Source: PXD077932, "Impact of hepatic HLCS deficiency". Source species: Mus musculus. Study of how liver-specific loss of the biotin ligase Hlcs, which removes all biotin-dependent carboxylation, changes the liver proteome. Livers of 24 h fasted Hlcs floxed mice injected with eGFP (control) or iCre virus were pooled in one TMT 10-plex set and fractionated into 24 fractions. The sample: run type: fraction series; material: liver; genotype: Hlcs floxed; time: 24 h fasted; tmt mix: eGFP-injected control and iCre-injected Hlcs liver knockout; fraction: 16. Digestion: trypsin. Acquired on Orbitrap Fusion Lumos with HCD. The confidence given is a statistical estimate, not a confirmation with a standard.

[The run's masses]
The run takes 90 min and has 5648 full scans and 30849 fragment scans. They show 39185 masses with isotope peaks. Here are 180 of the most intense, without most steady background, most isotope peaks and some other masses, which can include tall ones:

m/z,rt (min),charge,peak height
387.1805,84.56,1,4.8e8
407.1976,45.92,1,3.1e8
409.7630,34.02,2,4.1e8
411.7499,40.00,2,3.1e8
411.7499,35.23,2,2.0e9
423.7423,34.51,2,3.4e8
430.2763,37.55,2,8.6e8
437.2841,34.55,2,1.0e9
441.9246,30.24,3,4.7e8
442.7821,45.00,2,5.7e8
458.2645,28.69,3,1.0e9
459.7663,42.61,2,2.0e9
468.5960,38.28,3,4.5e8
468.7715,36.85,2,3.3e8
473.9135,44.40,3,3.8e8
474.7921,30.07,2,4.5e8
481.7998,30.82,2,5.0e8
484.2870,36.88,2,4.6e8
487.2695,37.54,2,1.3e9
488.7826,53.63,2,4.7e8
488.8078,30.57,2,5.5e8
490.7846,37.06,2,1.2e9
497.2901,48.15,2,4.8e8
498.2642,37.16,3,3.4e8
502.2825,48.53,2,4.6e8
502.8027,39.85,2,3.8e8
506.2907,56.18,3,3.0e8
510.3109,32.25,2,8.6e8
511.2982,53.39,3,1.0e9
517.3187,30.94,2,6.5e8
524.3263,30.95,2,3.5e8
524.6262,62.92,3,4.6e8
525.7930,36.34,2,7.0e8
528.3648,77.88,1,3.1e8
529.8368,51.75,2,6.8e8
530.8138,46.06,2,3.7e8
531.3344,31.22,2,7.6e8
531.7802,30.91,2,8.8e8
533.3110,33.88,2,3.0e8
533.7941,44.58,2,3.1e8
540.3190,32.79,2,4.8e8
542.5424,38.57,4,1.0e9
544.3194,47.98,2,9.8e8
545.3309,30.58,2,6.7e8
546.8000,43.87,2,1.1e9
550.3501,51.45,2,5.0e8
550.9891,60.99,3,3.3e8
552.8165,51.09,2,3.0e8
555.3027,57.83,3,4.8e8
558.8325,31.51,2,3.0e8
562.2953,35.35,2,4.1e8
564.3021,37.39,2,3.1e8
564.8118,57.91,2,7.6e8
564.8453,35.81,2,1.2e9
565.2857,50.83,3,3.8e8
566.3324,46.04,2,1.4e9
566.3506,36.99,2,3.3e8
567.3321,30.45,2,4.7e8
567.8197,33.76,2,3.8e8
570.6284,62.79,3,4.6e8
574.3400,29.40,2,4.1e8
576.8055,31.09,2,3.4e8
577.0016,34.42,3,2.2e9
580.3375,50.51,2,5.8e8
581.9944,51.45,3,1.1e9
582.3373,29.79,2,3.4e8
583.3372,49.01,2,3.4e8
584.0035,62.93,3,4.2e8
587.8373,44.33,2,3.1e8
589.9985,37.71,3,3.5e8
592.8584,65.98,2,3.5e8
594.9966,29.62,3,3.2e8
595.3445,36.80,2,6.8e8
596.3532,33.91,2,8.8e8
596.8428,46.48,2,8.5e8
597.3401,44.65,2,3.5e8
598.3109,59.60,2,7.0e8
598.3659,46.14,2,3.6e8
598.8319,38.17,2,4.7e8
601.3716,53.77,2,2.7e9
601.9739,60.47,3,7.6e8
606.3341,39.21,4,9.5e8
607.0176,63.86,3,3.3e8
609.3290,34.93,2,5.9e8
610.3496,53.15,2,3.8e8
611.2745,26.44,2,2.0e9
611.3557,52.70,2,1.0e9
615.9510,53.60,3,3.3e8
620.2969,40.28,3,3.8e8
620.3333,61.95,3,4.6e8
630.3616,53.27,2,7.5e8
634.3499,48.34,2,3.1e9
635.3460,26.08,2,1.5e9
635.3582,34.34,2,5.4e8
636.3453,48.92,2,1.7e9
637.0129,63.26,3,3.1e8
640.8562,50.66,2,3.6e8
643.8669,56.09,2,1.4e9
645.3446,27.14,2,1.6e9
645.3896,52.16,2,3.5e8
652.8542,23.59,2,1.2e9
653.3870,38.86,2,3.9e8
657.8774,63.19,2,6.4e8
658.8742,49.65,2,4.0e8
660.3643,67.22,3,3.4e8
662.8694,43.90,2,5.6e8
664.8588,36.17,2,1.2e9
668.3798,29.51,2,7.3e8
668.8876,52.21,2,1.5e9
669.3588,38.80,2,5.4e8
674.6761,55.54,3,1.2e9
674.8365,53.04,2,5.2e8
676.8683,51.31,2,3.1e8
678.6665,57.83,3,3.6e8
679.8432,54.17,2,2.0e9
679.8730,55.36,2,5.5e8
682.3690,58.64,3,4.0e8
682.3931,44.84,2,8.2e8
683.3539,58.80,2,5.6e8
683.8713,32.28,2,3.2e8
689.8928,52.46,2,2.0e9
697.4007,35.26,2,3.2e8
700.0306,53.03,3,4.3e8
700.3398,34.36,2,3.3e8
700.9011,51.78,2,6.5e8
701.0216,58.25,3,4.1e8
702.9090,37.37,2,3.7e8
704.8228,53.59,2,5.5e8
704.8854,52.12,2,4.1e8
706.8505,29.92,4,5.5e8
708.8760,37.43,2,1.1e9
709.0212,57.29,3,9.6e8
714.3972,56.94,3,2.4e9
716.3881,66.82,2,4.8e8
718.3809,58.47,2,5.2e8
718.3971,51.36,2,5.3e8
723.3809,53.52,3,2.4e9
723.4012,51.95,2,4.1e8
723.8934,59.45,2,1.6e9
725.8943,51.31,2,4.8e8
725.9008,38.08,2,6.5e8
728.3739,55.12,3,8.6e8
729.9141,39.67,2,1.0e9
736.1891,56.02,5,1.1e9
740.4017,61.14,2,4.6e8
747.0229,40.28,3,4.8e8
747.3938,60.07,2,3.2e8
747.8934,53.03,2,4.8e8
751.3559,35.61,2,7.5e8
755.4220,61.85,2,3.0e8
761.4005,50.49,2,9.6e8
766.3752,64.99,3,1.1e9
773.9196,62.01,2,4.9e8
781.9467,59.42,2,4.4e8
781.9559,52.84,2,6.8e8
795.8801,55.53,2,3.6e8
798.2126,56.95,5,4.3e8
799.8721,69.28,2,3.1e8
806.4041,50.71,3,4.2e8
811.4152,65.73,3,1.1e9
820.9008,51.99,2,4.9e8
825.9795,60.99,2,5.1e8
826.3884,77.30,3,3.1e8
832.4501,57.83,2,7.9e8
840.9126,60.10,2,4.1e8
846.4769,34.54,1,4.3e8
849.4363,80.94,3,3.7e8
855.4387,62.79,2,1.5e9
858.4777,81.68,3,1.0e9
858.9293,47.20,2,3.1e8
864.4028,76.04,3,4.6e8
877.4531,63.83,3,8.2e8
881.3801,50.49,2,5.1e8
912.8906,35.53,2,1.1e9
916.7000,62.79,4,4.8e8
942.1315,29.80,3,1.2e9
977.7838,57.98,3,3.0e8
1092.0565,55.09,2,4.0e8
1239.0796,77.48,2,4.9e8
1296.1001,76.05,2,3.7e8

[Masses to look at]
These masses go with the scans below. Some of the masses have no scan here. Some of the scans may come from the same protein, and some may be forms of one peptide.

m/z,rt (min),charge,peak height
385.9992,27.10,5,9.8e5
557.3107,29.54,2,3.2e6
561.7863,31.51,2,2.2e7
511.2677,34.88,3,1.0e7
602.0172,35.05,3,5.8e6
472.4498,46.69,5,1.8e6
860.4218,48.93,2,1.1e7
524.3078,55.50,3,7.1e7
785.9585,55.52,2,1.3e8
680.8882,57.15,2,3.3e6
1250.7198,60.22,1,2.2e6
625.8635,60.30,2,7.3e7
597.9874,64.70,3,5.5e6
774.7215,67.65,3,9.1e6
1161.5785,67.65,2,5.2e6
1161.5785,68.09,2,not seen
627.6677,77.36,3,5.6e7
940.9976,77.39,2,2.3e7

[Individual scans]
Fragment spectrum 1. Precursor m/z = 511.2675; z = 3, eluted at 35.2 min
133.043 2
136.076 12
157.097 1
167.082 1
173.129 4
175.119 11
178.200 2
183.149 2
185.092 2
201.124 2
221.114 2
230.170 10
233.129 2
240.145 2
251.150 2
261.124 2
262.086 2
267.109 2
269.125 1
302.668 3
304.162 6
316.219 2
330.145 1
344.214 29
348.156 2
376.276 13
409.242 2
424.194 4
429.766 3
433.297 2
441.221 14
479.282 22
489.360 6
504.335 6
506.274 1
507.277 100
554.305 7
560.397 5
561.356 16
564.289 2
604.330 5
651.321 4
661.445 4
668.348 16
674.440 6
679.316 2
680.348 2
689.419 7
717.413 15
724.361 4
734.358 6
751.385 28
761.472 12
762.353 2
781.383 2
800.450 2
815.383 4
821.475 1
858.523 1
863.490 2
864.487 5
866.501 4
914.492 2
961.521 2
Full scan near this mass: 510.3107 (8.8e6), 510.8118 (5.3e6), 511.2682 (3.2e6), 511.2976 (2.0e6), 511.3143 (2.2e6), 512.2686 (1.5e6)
Assigned peaks:
175.12  y1
304.16  y2
441.22  y3
221.11  y3++
554.31  y4
668.35  y5
815.38  y6
344.21  b1
507.28  b2
604.33  b3
717.41  b4
424.19  y3-NH3
651.32  y5-NH3
751.39  y6-CH4SO
961.52  y8-CH4SO
800.45  b5-CH4SO
914.49  b6-CH4SO
316.22  a1
479.28  a2
689.42  a4
233.13  int YP-CO
251.15  int LH
261.12  int YP
262.09  int M[+15.9949]N
267.11  int HE
136.08  immonium Y
230.17  tag ion
Peptide call: [+229.1629]-NYPIM[+15.9949]NLHER
Reliability: confident

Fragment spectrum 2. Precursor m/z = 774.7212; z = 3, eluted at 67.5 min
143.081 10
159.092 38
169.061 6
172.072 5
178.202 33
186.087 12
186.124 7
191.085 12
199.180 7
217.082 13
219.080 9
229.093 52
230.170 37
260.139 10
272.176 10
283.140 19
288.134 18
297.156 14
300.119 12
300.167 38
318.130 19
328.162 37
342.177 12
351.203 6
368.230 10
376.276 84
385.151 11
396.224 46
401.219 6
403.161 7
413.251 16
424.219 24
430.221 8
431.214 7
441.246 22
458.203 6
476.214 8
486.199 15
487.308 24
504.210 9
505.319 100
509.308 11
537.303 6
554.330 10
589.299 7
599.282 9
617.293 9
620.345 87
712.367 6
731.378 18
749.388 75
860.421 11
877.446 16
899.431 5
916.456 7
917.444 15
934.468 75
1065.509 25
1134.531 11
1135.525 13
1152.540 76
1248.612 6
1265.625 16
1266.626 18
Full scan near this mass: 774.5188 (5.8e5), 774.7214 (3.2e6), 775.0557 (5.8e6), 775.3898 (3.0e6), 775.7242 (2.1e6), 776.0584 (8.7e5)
Assigned peaks:
376.28  y1
505.32  y2
620.35  y3
749.39  y4
877.45  y5
934.47  y6
1065.51  y7
1152.54  y8
1265.63  y9
229.09  b3
328.16  b4
441.25  b5
554.33  b6
487.31  y2-H2O
731.38  y4-H2O
860.42  y5-NH3
430.22  y5-H2O++
916.46  y6-H2O
917.44  y6-NH3
1134.53  y8-H2O
424.22  b5-NH3
537.30  b6-NH3
300.17  a4
413.25  a5
172.07  int GN
186.09  int GQ
191.09  int SM-CO
217.08  int TD
219.08  int SM
260.14  int TW-CO
288.13  int TW
300.12  int TDT-H2O
318.13  int TDT
385.15  int DTW-H2O
401.22  int TWI
403.16  int DTW
431.21  int ITDT
504.21  int TDTW
159.09  immonium W
230.17  tag ion
1135.53  y8-H2O 13C
1266.63  y9 13C
Peptide call: GGNVLITDTWISMGQEDEK[+229.1629]
Reliability: confident

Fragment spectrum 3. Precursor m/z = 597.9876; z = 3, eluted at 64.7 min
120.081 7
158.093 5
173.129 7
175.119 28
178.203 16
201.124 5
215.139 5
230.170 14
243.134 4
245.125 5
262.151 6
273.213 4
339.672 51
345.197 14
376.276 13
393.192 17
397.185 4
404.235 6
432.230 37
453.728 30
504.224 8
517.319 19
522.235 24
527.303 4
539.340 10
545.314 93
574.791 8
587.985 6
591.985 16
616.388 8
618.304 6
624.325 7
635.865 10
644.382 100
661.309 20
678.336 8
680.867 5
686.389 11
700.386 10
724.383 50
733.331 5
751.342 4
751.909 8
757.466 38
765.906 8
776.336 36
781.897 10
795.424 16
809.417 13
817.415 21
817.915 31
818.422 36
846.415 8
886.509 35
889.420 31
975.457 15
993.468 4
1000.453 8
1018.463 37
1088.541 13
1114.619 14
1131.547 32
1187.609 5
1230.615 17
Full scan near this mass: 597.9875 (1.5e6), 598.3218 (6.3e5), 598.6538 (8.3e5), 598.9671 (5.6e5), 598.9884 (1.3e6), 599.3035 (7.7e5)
Assigned peaks:
175.12  y1
262.15  y2
393.19  y3
522.24  y4
678.34  y5
339.67  y5++
397.19  y6++
453.73  y7++
574.79  y9++
624.33  y10++
680.87  y11++
724.38  y12++
345.20  b1
432.23  b2
545.31  b3
644.38  b4
757.47  b5
886.51  b6
1114.62  b8
635.87  b9++
700.39  b10++
765.91  b11++
809.42  b12++
158.09  y1-NH3
245.13  y2-NH3
504.22  y4-H2O
661.31  y5-NH3
776.34  y6-NH3
889.42  y7-NH3
1018.46  y8-NH3
1131.55  y9-NH3
1230.62  y10-NH3
527.30  b3-H2O
404.24  a2
517.32  a3
616.39  a4
591.99  precursor-H2O+++
173.13  int SI-CO
201.12  int SI
215.14  int LE-CO
243.13  int LE
230.17  tag ion
Peptide call: [+229.1629]-DSIVLELDREMSR
Reliability: confident

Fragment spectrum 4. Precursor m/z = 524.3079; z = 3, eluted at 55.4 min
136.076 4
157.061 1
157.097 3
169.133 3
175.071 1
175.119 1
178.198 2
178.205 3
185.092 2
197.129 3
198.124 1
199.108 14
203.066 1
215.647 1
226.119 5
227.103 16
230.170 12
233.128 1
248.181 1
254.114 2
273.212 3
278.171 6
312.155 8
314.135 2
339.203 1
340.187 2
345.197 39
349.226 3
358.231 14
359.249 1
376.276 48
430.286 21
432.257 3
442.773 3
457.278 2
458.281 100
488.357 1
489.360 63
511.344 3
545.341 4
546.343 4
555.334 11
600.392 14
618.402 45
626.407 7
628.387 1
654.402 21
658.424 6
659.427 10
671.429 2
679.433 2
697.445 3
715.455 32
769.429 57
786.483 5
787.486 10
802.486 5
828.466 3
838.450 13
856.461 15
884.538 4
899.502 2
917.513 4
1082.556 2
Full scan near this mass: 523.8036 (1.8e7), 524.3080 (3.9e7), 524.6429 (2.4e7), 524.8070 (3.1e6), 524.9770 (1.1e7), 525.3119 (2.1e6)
Assigned peaks:
376.28  y1
489.36  y2
618.40  y3
715.46  y4
358.23  y4++
802.49  y5
917.51  y6
345.20  b1
458.28  b2
555.33  b3
654.40  b4
769.43  b5
856.46  b6
1082.56  b8
359.25  y1-NH3
600.39  y3-H2O
697.45  y4-H2O
349.23  y4-H2O++
899.50  y6-H2O
838.45  b6-H2O
430.29  a2
626.41  a4
828.47  a6
157.10  int SP-CO
169.13  int PV-CO
175.07  int DS-CO
185.09  int SP
197.13  int PV
199.11  int PE-CO
203.07  int DS
227.10  int PE
312.16  int PVD
314.14  int SPE
340.19  int PEL
230.17  tag ion
Peptide call: [+229.1629]-DIPVDSPELK[+229.1629]
Reliability: confident

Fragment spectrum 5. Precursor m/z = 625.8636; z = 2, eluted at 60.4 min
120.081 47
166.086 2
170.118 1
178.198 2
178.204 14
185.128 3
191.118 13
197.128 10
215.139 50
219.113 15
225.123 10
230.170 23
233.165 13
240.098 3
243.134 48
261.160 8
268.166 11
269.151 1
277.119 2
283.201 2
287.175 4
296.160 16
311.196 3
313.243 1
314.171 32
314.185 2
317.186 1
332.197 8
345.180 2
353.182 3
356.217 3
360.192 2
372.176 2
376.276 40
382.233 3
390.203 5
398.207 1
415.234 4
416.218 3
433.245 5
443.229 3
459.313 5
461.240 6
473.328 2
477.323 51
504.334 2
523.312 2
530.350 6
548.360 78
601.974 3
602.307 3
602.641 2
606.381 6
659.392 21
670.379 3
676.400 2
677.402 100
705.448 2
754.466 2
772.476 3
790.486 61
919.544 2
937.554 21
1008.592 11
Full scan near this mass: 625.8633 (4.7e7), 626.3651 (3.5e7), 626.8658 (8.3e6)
Assigned peaks:
376.28  y1
477.32  y2
548.36  y3
677.40  y4
790.49  y5
937.55  y6
1008.59  y7
243.13  b2
314.17  b3
461.24  b4
459.31  y2-H2O
530.35  y3-H2O
659.39  y4-H2O
772.48  y5-H2O
919.54  y6-H2O
225.12  b2-H2O
296.16  b3-H2O
443.23  b4-H2O
215.14  a2
433.25  a4
185.13  int LA
191.12  int AF-CO
219.11  int AF
233.17  int FL-CO
261.16  int FL
332.20  int LAF
390.20  int FLE
120.08  immonium F
230.17  tag ion
Peptide call: ELAFLEATK[+229.1629]
Reliability: confident

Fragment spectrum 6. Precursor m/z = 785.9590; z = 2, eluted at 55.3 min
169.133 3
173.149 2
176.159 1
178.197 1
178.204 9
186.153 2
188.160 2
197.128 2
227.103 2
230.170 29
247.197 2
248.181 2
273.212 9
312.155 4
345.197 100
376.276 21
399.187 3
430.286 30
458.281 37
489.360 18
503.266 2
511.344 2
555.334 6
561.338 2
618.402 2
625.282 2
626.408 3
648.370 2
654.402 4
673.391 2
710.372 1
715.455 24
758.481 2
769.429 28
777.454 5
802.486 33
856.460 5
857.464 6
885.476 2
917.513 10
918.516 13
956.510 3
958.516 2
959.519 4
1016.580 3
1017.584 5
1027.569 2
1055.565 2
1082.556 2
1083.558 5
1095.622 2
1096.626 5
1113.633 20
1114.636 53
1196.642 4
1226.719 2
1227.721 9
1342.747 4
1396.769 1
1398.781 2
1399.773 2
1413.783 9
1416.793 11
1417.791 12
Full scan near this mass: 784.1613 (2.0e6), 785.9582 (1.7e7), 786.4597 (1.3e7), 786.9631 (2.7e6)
Same neutral mass as scan 4, in a different charge state and at about the same time. The peaks in common include scan 4's b6, b8, y1, y2, y3, y4, y5 and y6.
Assigned peaks:
376.28  y1
489.36  y2
618.40  y3
715.46  y4
802.49  y5
917.51  y6
1016.58  y7
1113.63  y8
1226.72  y9
345.20  b1
458.28  b2
555.33  b3
654.40  b4
769.43  b5
856.46  b6
1082.56  b8
1095.62  y8-H2O
430.29  a2
626.41  a4
169.13  int PV-CO
197.13  int PV
227.10  int PE
312.16  int PVD
399.19  int PVDS
625.28  int PVDSPE
230.17  tag ion
Peptide call: [+229.1629]-DIPVDSPELK[+229.1629]
Reliability: confident

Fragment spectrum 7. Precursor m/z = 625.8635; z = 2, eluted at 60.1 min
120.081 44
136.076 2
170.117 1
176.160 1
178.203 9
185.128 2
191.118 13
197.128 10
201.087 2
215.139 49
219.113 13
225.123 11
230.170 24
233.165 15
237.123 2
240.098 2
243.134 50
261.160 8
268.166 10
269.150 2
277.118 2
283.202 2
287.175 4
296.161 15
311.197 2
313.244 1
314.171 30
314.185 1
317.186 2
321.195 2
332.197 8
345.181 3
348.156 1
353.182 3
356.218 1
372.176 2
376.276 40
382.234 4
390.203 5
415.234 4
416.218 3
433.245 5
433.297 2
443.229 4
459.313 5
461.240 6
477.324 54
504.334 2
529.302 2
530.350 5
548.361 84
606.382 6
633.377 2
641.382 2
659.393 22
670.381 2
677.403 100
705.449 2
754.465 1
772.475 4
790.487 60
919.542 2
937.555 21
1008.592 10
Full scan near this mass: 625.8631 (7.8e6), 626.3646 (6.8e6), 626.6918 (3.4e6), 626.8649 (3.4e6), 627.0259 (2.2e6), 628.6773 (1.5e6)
The same precursor as scan 5 and at about the same time. Shared peaks include scan 5's b4, y1, y2, y3, y4, y5, y6 and y7.
Assigned peaks:
376.28  y1
477.32  y2
548.36  y3
677.40  y4
790.49  y5
937.56  y6
1008.59  y7
243.13  b2
314.17  b3
461.24  b4
459.31  y2-H2O
530.35  y3-H2O
659.39  y4-H2O
772.48  y5-H2O
919.54  y6-H2O
225.12  b2-H2O
296.16  b3-H2O
443.23  b4-H2O
215.14  a2
433.25  a4
185.13  int LA
191.12  int AF-CO
201.09  int EA
219.11  int AF
233.17  int FL-CO
261.16  int FL
332.20  int LAF
390.20  int FLE
120.08  immonium F
230.17  tag ion
Peptide call: ELAFLEATK[+229.1629]
Reliability: confident

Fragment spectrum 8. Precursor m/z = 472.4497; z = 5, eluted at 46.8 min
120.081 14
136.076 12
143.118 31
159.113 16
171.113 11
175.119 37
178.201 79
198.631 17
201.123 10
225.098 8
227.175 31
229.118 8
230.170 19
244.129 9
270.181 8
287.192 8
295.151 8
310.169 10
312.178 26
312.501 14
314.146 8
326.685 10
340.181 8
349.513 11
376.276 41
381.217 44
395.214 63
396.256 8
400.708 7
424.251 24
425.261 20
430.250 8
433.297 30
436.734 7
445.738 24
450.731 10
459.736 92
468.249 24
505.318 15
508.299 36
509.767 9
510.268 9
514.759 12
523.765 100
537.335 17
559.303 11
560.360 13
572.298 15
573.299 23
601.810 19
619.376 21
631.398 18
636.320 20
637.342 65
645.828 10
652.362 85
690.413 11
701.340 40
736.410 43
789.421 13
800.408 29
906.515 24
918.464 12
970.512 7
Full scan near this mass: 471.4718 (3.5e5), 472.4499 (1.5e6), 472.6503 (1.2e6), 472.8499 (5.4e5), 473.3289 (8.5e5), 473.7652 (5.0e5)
Assigned peaks:
175.12  y1
312.18  y2
425.26  y3
572.30  y4
701.34  y5
800.41  y6
400.71  y6++
970.51  y8
287.19  b1
424.25  b2
537.34  b3
652.36  b4
326.69  b4++
789.42  b5
395.21  b5++
918.46  b6
459.74  b6++
523.77  b7++
349.51  b7+++
573.30  b8++
601.81  b9++
295.15  y2-NH3
508.30  y4-CH4SO
637.34  y5-CH4SO
736.41  y6-CH4SO
906.52  y8-CH4SO
450.73  b6-H2O++
514.76  b7-H2O++
636.32  b10-H2O++
396.26  a2
143.12  int GL-CO
171.11  int GL
201.12  int LD-CO
229.12  int LD
244.13  int VGS
270.18  int VGL
230.17  tag ion
Peptide call: [+229.1629]-GHLDHEQVGSVGLVEM[+15.9949]LHR
Reliability: confident

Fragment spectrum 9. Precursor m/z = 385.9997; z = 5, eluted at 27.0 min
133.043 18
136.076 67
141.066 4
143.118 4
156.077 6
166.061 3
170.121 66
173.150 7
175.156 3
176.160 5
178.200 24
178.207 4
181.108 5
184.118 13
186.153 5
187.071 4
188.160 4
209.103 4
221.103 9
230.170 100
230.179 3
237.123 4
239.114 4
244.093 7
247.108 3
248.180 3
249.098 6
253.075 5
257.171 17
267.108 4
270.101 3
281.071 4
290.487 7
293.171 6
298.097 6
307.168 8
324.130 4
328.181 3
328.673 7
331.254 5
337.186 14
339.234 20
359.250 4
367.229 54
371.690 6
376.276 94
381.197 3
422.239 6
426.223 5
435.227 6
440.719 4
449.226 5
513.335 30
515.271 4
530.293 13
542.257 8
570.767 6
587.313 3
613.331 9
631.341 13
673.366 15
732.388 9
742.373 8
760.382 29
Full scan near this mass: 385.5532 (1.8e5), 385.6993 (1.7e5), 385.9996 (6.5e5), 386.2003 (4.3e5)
Assigned peaks:
376.28  y1
513.34  y2
257.17  y2++
673.37  y3
337.19  y3++
422.24  y5++
515.27  y7++
367.23  b1
184.12  b1++
530.29  b2
631.34  b3
760.38  b4
449.23  b5++
542.26  b7++
570.77  b8++
359.25  y1-NH3
328.67  y3-NH3++
613.33  b3-H2O
307.17  b3-H2O++
742.37  b4-H2O
371.69  b4-H2O++
339.23  a1
732.39  a4
181.11  int HA-CO
187.07  int AD
209.10  int HA
239.11  int EH-CO
244.09  int ADG
249.10  int EH-H2O
267.11  int EH
270.10  int C[+57.0215]H-CO
298.10  int C[+57.0215]H
324.13  int HAD
133.04  immonium C(cam)
136.08  immonium Y
230.17  tag ion
Peptide call: [+229.1629]-HYTEHADGLC[+57.0215]HK[+229.1629]
Reliability: confident

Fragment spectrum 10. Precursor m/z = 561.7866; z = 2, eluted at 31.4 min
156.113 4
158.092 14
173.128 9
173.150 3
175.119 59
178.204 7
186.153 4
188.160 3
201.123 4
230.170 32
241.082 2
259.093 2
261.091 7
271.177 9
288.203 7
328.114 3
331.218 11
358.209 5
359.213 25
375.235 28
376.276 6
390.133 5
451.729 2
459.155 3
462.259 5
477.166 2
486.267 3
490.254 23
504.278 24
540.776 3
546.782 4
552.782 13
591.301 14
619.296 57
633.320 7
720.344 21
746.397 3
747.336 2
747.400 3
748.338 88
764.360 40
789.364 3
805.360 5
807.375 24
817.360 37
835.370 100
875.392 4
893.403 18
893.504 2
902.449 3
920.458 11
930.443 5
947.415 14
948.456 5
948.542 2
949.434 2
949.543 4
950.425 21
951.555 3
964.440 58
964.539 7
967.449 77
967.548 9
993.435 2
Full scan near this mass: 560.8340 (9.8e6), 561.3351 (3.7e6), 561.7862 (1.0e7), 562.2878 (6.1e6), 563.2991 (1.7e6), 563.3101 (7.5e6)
Assigned peaks:
175.12  y1
288.20  y2
375.24  y3
504.28  y4
633.32  y5
764.36  y6
359.21  b1
490.25  b2
619.30  b3
748.34  b4
835.37  b5
948.46  b6
158.09  y1-NH3
271.18  y2-NH3
358.21  y3-NH3
486.27  y4-H2O
747.34  y6-NH3
817.36  b5-H2O
930.44  b6-H2O
331.22  a1
462.26  a2
591.30  a3
720.34  a4
807.38  a5
920.46  a6
552.78  precursor-H2O++
173.13  int SI-CO
201.12  int SI
241.08  int EE-H2O
259.09  int EE
261.09  int ME
390.13  int MEE
477.17  int MEES
230.17  tag ion
Peptide call: [+229.1629]-EMEESIR
Reliability: confident

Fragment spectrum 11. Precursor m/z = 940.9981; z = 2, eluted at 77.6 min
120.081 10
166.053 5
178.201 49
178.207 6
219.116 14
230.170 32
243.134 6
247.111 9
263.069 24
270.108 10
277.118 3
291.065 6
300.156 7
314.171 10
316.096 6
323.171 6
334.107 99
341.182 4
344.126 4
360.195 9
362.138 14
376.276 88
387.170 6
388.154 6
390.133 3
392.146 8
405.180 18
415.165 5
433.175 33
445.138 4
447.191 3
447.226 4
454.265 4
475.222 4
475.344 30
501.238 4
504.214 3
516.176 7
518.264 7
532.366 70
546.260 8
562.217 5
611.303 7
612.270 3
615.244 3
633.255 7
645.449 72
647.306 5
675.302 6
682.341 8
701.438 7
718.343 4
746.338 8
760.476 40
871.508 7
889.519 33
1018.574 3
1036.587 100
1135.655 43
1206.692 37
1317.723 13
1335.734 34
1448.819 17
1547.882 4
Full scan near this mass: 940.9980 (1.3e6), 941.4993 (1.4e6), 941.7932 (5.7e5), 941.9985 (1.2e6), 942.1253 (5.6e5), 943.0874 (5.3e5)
Assigned peaks:
376.28  y1
475.34  y2
532.37  y3
645.45  y4
760.48  y5
889.52  y6
1036.59  y7
1135.66  y8
1206.69  y9
1335.73  y10
1448.82  y11
1547.88  y12
334.11  b3
433.18  b4
546.26  b5
675.30  b6
746.34  b7
871.51  y6-H2O
1018.57  y7-H2O
1317.72  y10-H2O
270.11  b3-CH4SO
316.10  b3-H2O
415.17  b4-H2O
611.30  b6-CH4SO
682.34  b7-CH4SO
405.18  a4
518.26  a5
647.31  a6
718.34  a7
219.12  int M[+15.9949]V-CO
243.13  int IE
247.11  int M[+15.9949]V
263.07  int DM[+15.9949]
277.12  int FE
300.16  int EAV
314.17  int IEA
360.20  int M[+15.9949]VI
362.14  int DM[+15.9949]V
392.15  int FED
447.23  int EAVF
475.22  int DM[+15.9949]VI
120.08  immonium F
230.17  tag ion
Peptide call: ADM[+15.9949]VIEAVFEDLGVK[+229.1629]
Reliability: confident

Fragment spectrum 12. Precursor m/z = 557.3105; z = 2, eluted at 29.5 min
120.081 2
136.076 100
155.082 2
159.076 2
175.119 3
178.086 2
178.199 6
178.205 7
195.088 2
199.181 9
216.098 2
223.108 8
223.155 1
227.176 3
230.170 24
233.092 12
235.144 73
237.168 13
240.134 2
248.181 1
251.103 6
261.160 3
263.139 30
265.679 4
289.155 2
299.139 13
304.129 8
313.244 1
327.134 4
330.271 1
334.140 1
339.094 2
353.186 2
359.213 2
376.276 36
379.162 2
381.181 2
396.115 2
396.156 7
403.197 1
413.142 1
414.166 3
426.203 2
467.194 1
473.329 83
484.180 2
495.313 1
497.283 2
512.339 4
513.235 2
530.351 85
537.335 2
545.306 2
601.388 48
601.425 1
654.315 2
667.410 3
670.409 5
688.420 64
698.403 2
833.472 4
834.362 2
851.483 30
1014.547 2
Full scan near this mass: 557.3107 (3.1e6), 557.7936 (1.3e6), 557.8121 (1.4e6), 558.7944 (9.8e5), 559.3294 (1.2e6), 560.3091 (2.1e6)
Assigned peaks:
376.28  y1
473.33  y2
530.35  y3
601.39  y4
688.42  y5
851.48  y6
1014.55  y7
263.14  b2
426.20  b3
513.24  b4
512.34  y3-H2O
670.41  y5-H2O
833.47  y6-H2O
235.14  a2
155.08  int GP
159.08  int SA
216.10  int SAG
223.11  int YS-CO
233.09  int YS-H2O
251.10  int YS
299.14  int YY-CO
327.13  int YY
379.16  int YSAG
396.16  int YYS-H2O
414.17  int YYS
136.08  immonium Y
230.17  tag ion
Peptide call: VYYSAGPK[+229.1629]
Reliability: confident

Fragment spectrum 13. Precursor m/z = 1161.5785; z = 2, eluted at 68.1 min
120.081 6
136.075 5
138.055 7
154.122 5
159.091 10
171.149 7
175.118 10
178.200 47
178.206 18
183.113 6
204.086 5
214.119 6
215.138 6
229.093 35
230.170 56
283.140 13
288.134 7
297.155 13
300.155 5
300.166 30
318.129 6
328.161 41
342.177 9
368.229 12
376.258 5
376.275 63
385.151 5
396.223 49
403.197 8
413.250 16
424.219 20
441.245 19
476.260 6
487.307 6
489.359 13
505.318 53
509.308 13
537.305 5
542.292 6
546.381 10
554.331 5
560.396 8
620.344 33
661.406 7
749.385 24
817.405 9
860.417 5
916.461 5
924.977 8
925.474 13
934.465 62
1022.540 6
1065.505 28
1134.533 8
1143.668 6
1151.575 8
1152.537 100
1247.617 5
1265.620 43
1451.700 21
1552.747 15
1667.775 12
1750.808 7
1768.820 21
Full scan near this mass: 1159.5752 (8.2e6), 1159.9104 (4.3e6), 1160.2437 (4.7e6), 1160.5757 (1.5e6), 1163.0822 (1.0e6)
Same neutral mass as scan 2, at another charge. The peaks in common include that scan's y1, y2, y3, y4, y6, y7, y8 and y9.
Assigned peaks:
376.28  y1
505.32  y2
620.34  y3
749.39  y4
934.47  y6
1065.51  y7
1152.54  y8
1265.62  y9
1451.70  y10
1552.75  y11
1667.78  y12
1768.82  y13
229.09  b3
328.16  b4
441.25  b5
554.33  b6
487.31  y2-H2O
860.42  y5-NH3
916.46  y6-H2O
1134.53  y8-H2O
1247.62  y9-H2O
1750.81  y13-H2O
424.22  b5-NH3
537.31  b6-NH3
300.17  a4
413.25  a5
214.12  int NV
215.14  int IT
288.13  int TW
318.13  int TDT
159.09  immonium W
230.17  tag ion
Peptide call: GGNVLITDTWISMGQEDEK[+229.1629]
Reliability: confident

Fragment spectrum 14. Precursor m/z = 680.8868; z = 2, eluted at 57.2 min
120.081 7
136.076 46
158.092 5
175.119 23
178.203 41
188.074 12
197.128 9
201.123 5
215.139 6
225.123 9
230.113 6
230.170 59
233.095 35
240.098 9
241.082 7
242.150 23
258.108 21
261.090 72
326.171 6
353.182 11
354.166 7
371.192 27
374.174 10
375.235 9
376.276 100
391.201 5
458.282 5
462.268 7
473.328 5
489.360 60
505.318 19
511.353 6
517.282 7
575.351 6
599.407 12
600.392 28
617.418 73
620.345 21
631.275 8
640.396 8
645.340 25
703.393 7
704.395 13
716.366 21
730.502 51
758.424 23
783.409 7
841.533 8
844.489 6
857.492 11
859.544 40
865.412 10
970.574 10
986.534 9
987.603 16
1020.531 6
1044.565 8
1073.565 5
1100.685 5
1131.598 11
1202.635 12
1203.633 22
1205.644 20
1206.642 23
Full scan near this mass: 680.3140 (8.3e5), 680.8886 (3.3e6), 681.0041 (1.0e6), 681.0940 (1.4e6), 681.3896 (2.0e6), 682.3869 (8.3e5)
Assigned peaks:
175.12  y1
375.24  y3
844.49  y7
1044.57  y9
517.28  b3
645.34  b4
758.42  b5
857.49  b6
986.53  b7
1073.57  b8
158.09  y1-NH3
230.17  tag ion
Peptide call: [+229.1629]-SAEQIVESIR
Reliability: probable

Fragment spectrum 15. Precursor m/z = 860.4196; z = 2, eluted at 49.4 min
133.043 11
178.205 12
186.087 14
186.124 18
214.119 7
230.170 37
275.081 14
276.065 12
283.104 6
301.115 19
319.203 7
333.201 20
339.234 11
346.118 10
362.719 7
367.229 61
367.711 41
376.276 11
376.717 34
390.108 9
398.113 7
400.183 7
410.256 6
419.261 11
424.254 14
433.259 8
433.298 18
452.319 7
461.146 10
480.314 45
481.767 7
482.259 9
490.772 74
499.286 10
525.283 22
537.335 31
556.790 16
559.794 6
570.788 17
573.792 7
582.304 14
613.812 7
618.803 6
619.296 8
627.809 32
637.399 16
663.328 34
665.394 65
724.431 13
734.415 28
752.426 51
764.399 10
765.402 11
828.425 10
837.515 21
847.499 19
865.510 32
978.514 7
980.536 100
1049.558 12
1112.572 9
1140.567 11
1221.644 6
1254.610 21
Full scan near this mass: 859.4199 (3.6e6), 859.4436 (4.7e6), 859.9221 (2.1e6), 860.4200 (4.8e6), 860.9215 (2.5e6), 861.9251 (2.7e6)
Assigned peaks:
367.23  b1
480.31  b2
537.34  b3
665.39  b4
752.43  b5
865.51  b6
433.26  b6++
980.54  b7
490.77  b7++
1140.57  b8
570.79  b8++
1254.61  b9
627.81  b9++
663.33  b10++
734.42  b5-H2O
847.50  b6-H2O
424.25  b6-H2O++
481.77  b7-H2O++
482.26  b7-NH3++
618.80  b9-H2O++
619.30  b9-NH3++
339.23  a1
452.32  a2
637.40  a4
724.43  a5
837.52  a6
1112.57  a8
186.09  int GQ
186.12  int NV-CO
214.12  int NV
275.08  int C[+57.0215]N
276.07  int DC[+57.0215]
346.12  int C[+57.0215]NA
390.11  int DC[+57.0215]N
461.15  int DC[+57.0215]NA
133.04  immonium C(cam)
230.17  tag ion
Peptide call: [+229.1629]-HLGQSLDC[+57.0215]NANVY
Reliability: confident

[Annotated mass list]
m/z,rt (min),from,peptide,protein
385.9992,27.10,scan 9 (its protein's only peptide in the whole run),[+229.1629]-HYTEHADGLC[+57.0215]HK[+229.1629],Yes1 (rests on one peptide)
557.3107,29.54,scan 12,VYYSAGPK[+229.1629],Sco2
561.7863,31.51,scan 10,[+229.1629]-EMEESIR,Prkcsh
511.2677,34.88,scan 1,[+229.1629]-NYPIM[+15.9949]NLHER,Pcyt2
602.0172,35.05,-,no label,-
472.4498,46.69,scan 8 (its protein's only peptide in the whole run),[+229.1629]-GHLDHEQVGSVGLVEM[+15.9949]LHR,Wdr45 (rests on one peptide)
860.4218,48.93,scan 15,[+229.1629]-HLGQSLDC[+57.0215]NANVY,Kng1
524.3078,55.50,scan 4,[+229.1629]-DIPVDSPELK[+229.1629],Kng1
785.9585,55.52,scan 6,[+229.1629]-DIPVDSPELK[+229.1629],Kng1
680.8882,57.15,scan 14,[+229.1629]-SAEQIVESIR,Sco2
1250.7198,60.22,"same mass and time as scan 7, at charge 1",ELAFLEATK[+229.1629],Pcyt2
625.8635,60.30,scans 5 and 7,ELAFLEATK[+229.1629],Pcyt2
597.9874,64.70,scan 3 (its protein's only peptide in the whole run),[+229.1629]-DSIVLELDREMSR,Cope (rests on one peptide)
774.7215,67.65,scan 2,GGNVLITDTWISMGQEDEK[+229.1629],Otc
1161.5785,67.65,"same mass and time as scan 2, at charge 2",GGNVLITDTWISMGQEDEK[+229.1629],Otc
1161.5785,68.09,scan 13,GGNVLITDTWISMGQEDEK[+229.1629],Otc
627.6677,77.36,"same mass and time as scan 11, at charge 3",ADM[+15.9949]VIEAVFEDLGVK[+229.1629],Hadha
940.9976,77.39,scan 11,ADM[+15.9949]VIEAVFEDLGVK[+229.1629],Hadha

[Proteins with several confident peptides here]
- Scans 1, 5 and 7: 2 peptides of Ethanolamine-phosphate cytidylyltransferase (Pcyt2, Q922E4). These scans cover residues 280-289 and 385-393 of its 404 residues.
- Scans 4, 6 and 15: 2 peptides of Kininogen-1 (Kng1, O08677). These scans cover residues 269-278 and 343-355 of its 661 residues.
- Scans 12 and 14: 2 peptides of Protein SCO2 homolog, mitochondrial (Sco2, Q8VCL2). These scans cover residues 196-203 and 235-244 of its 255 residues.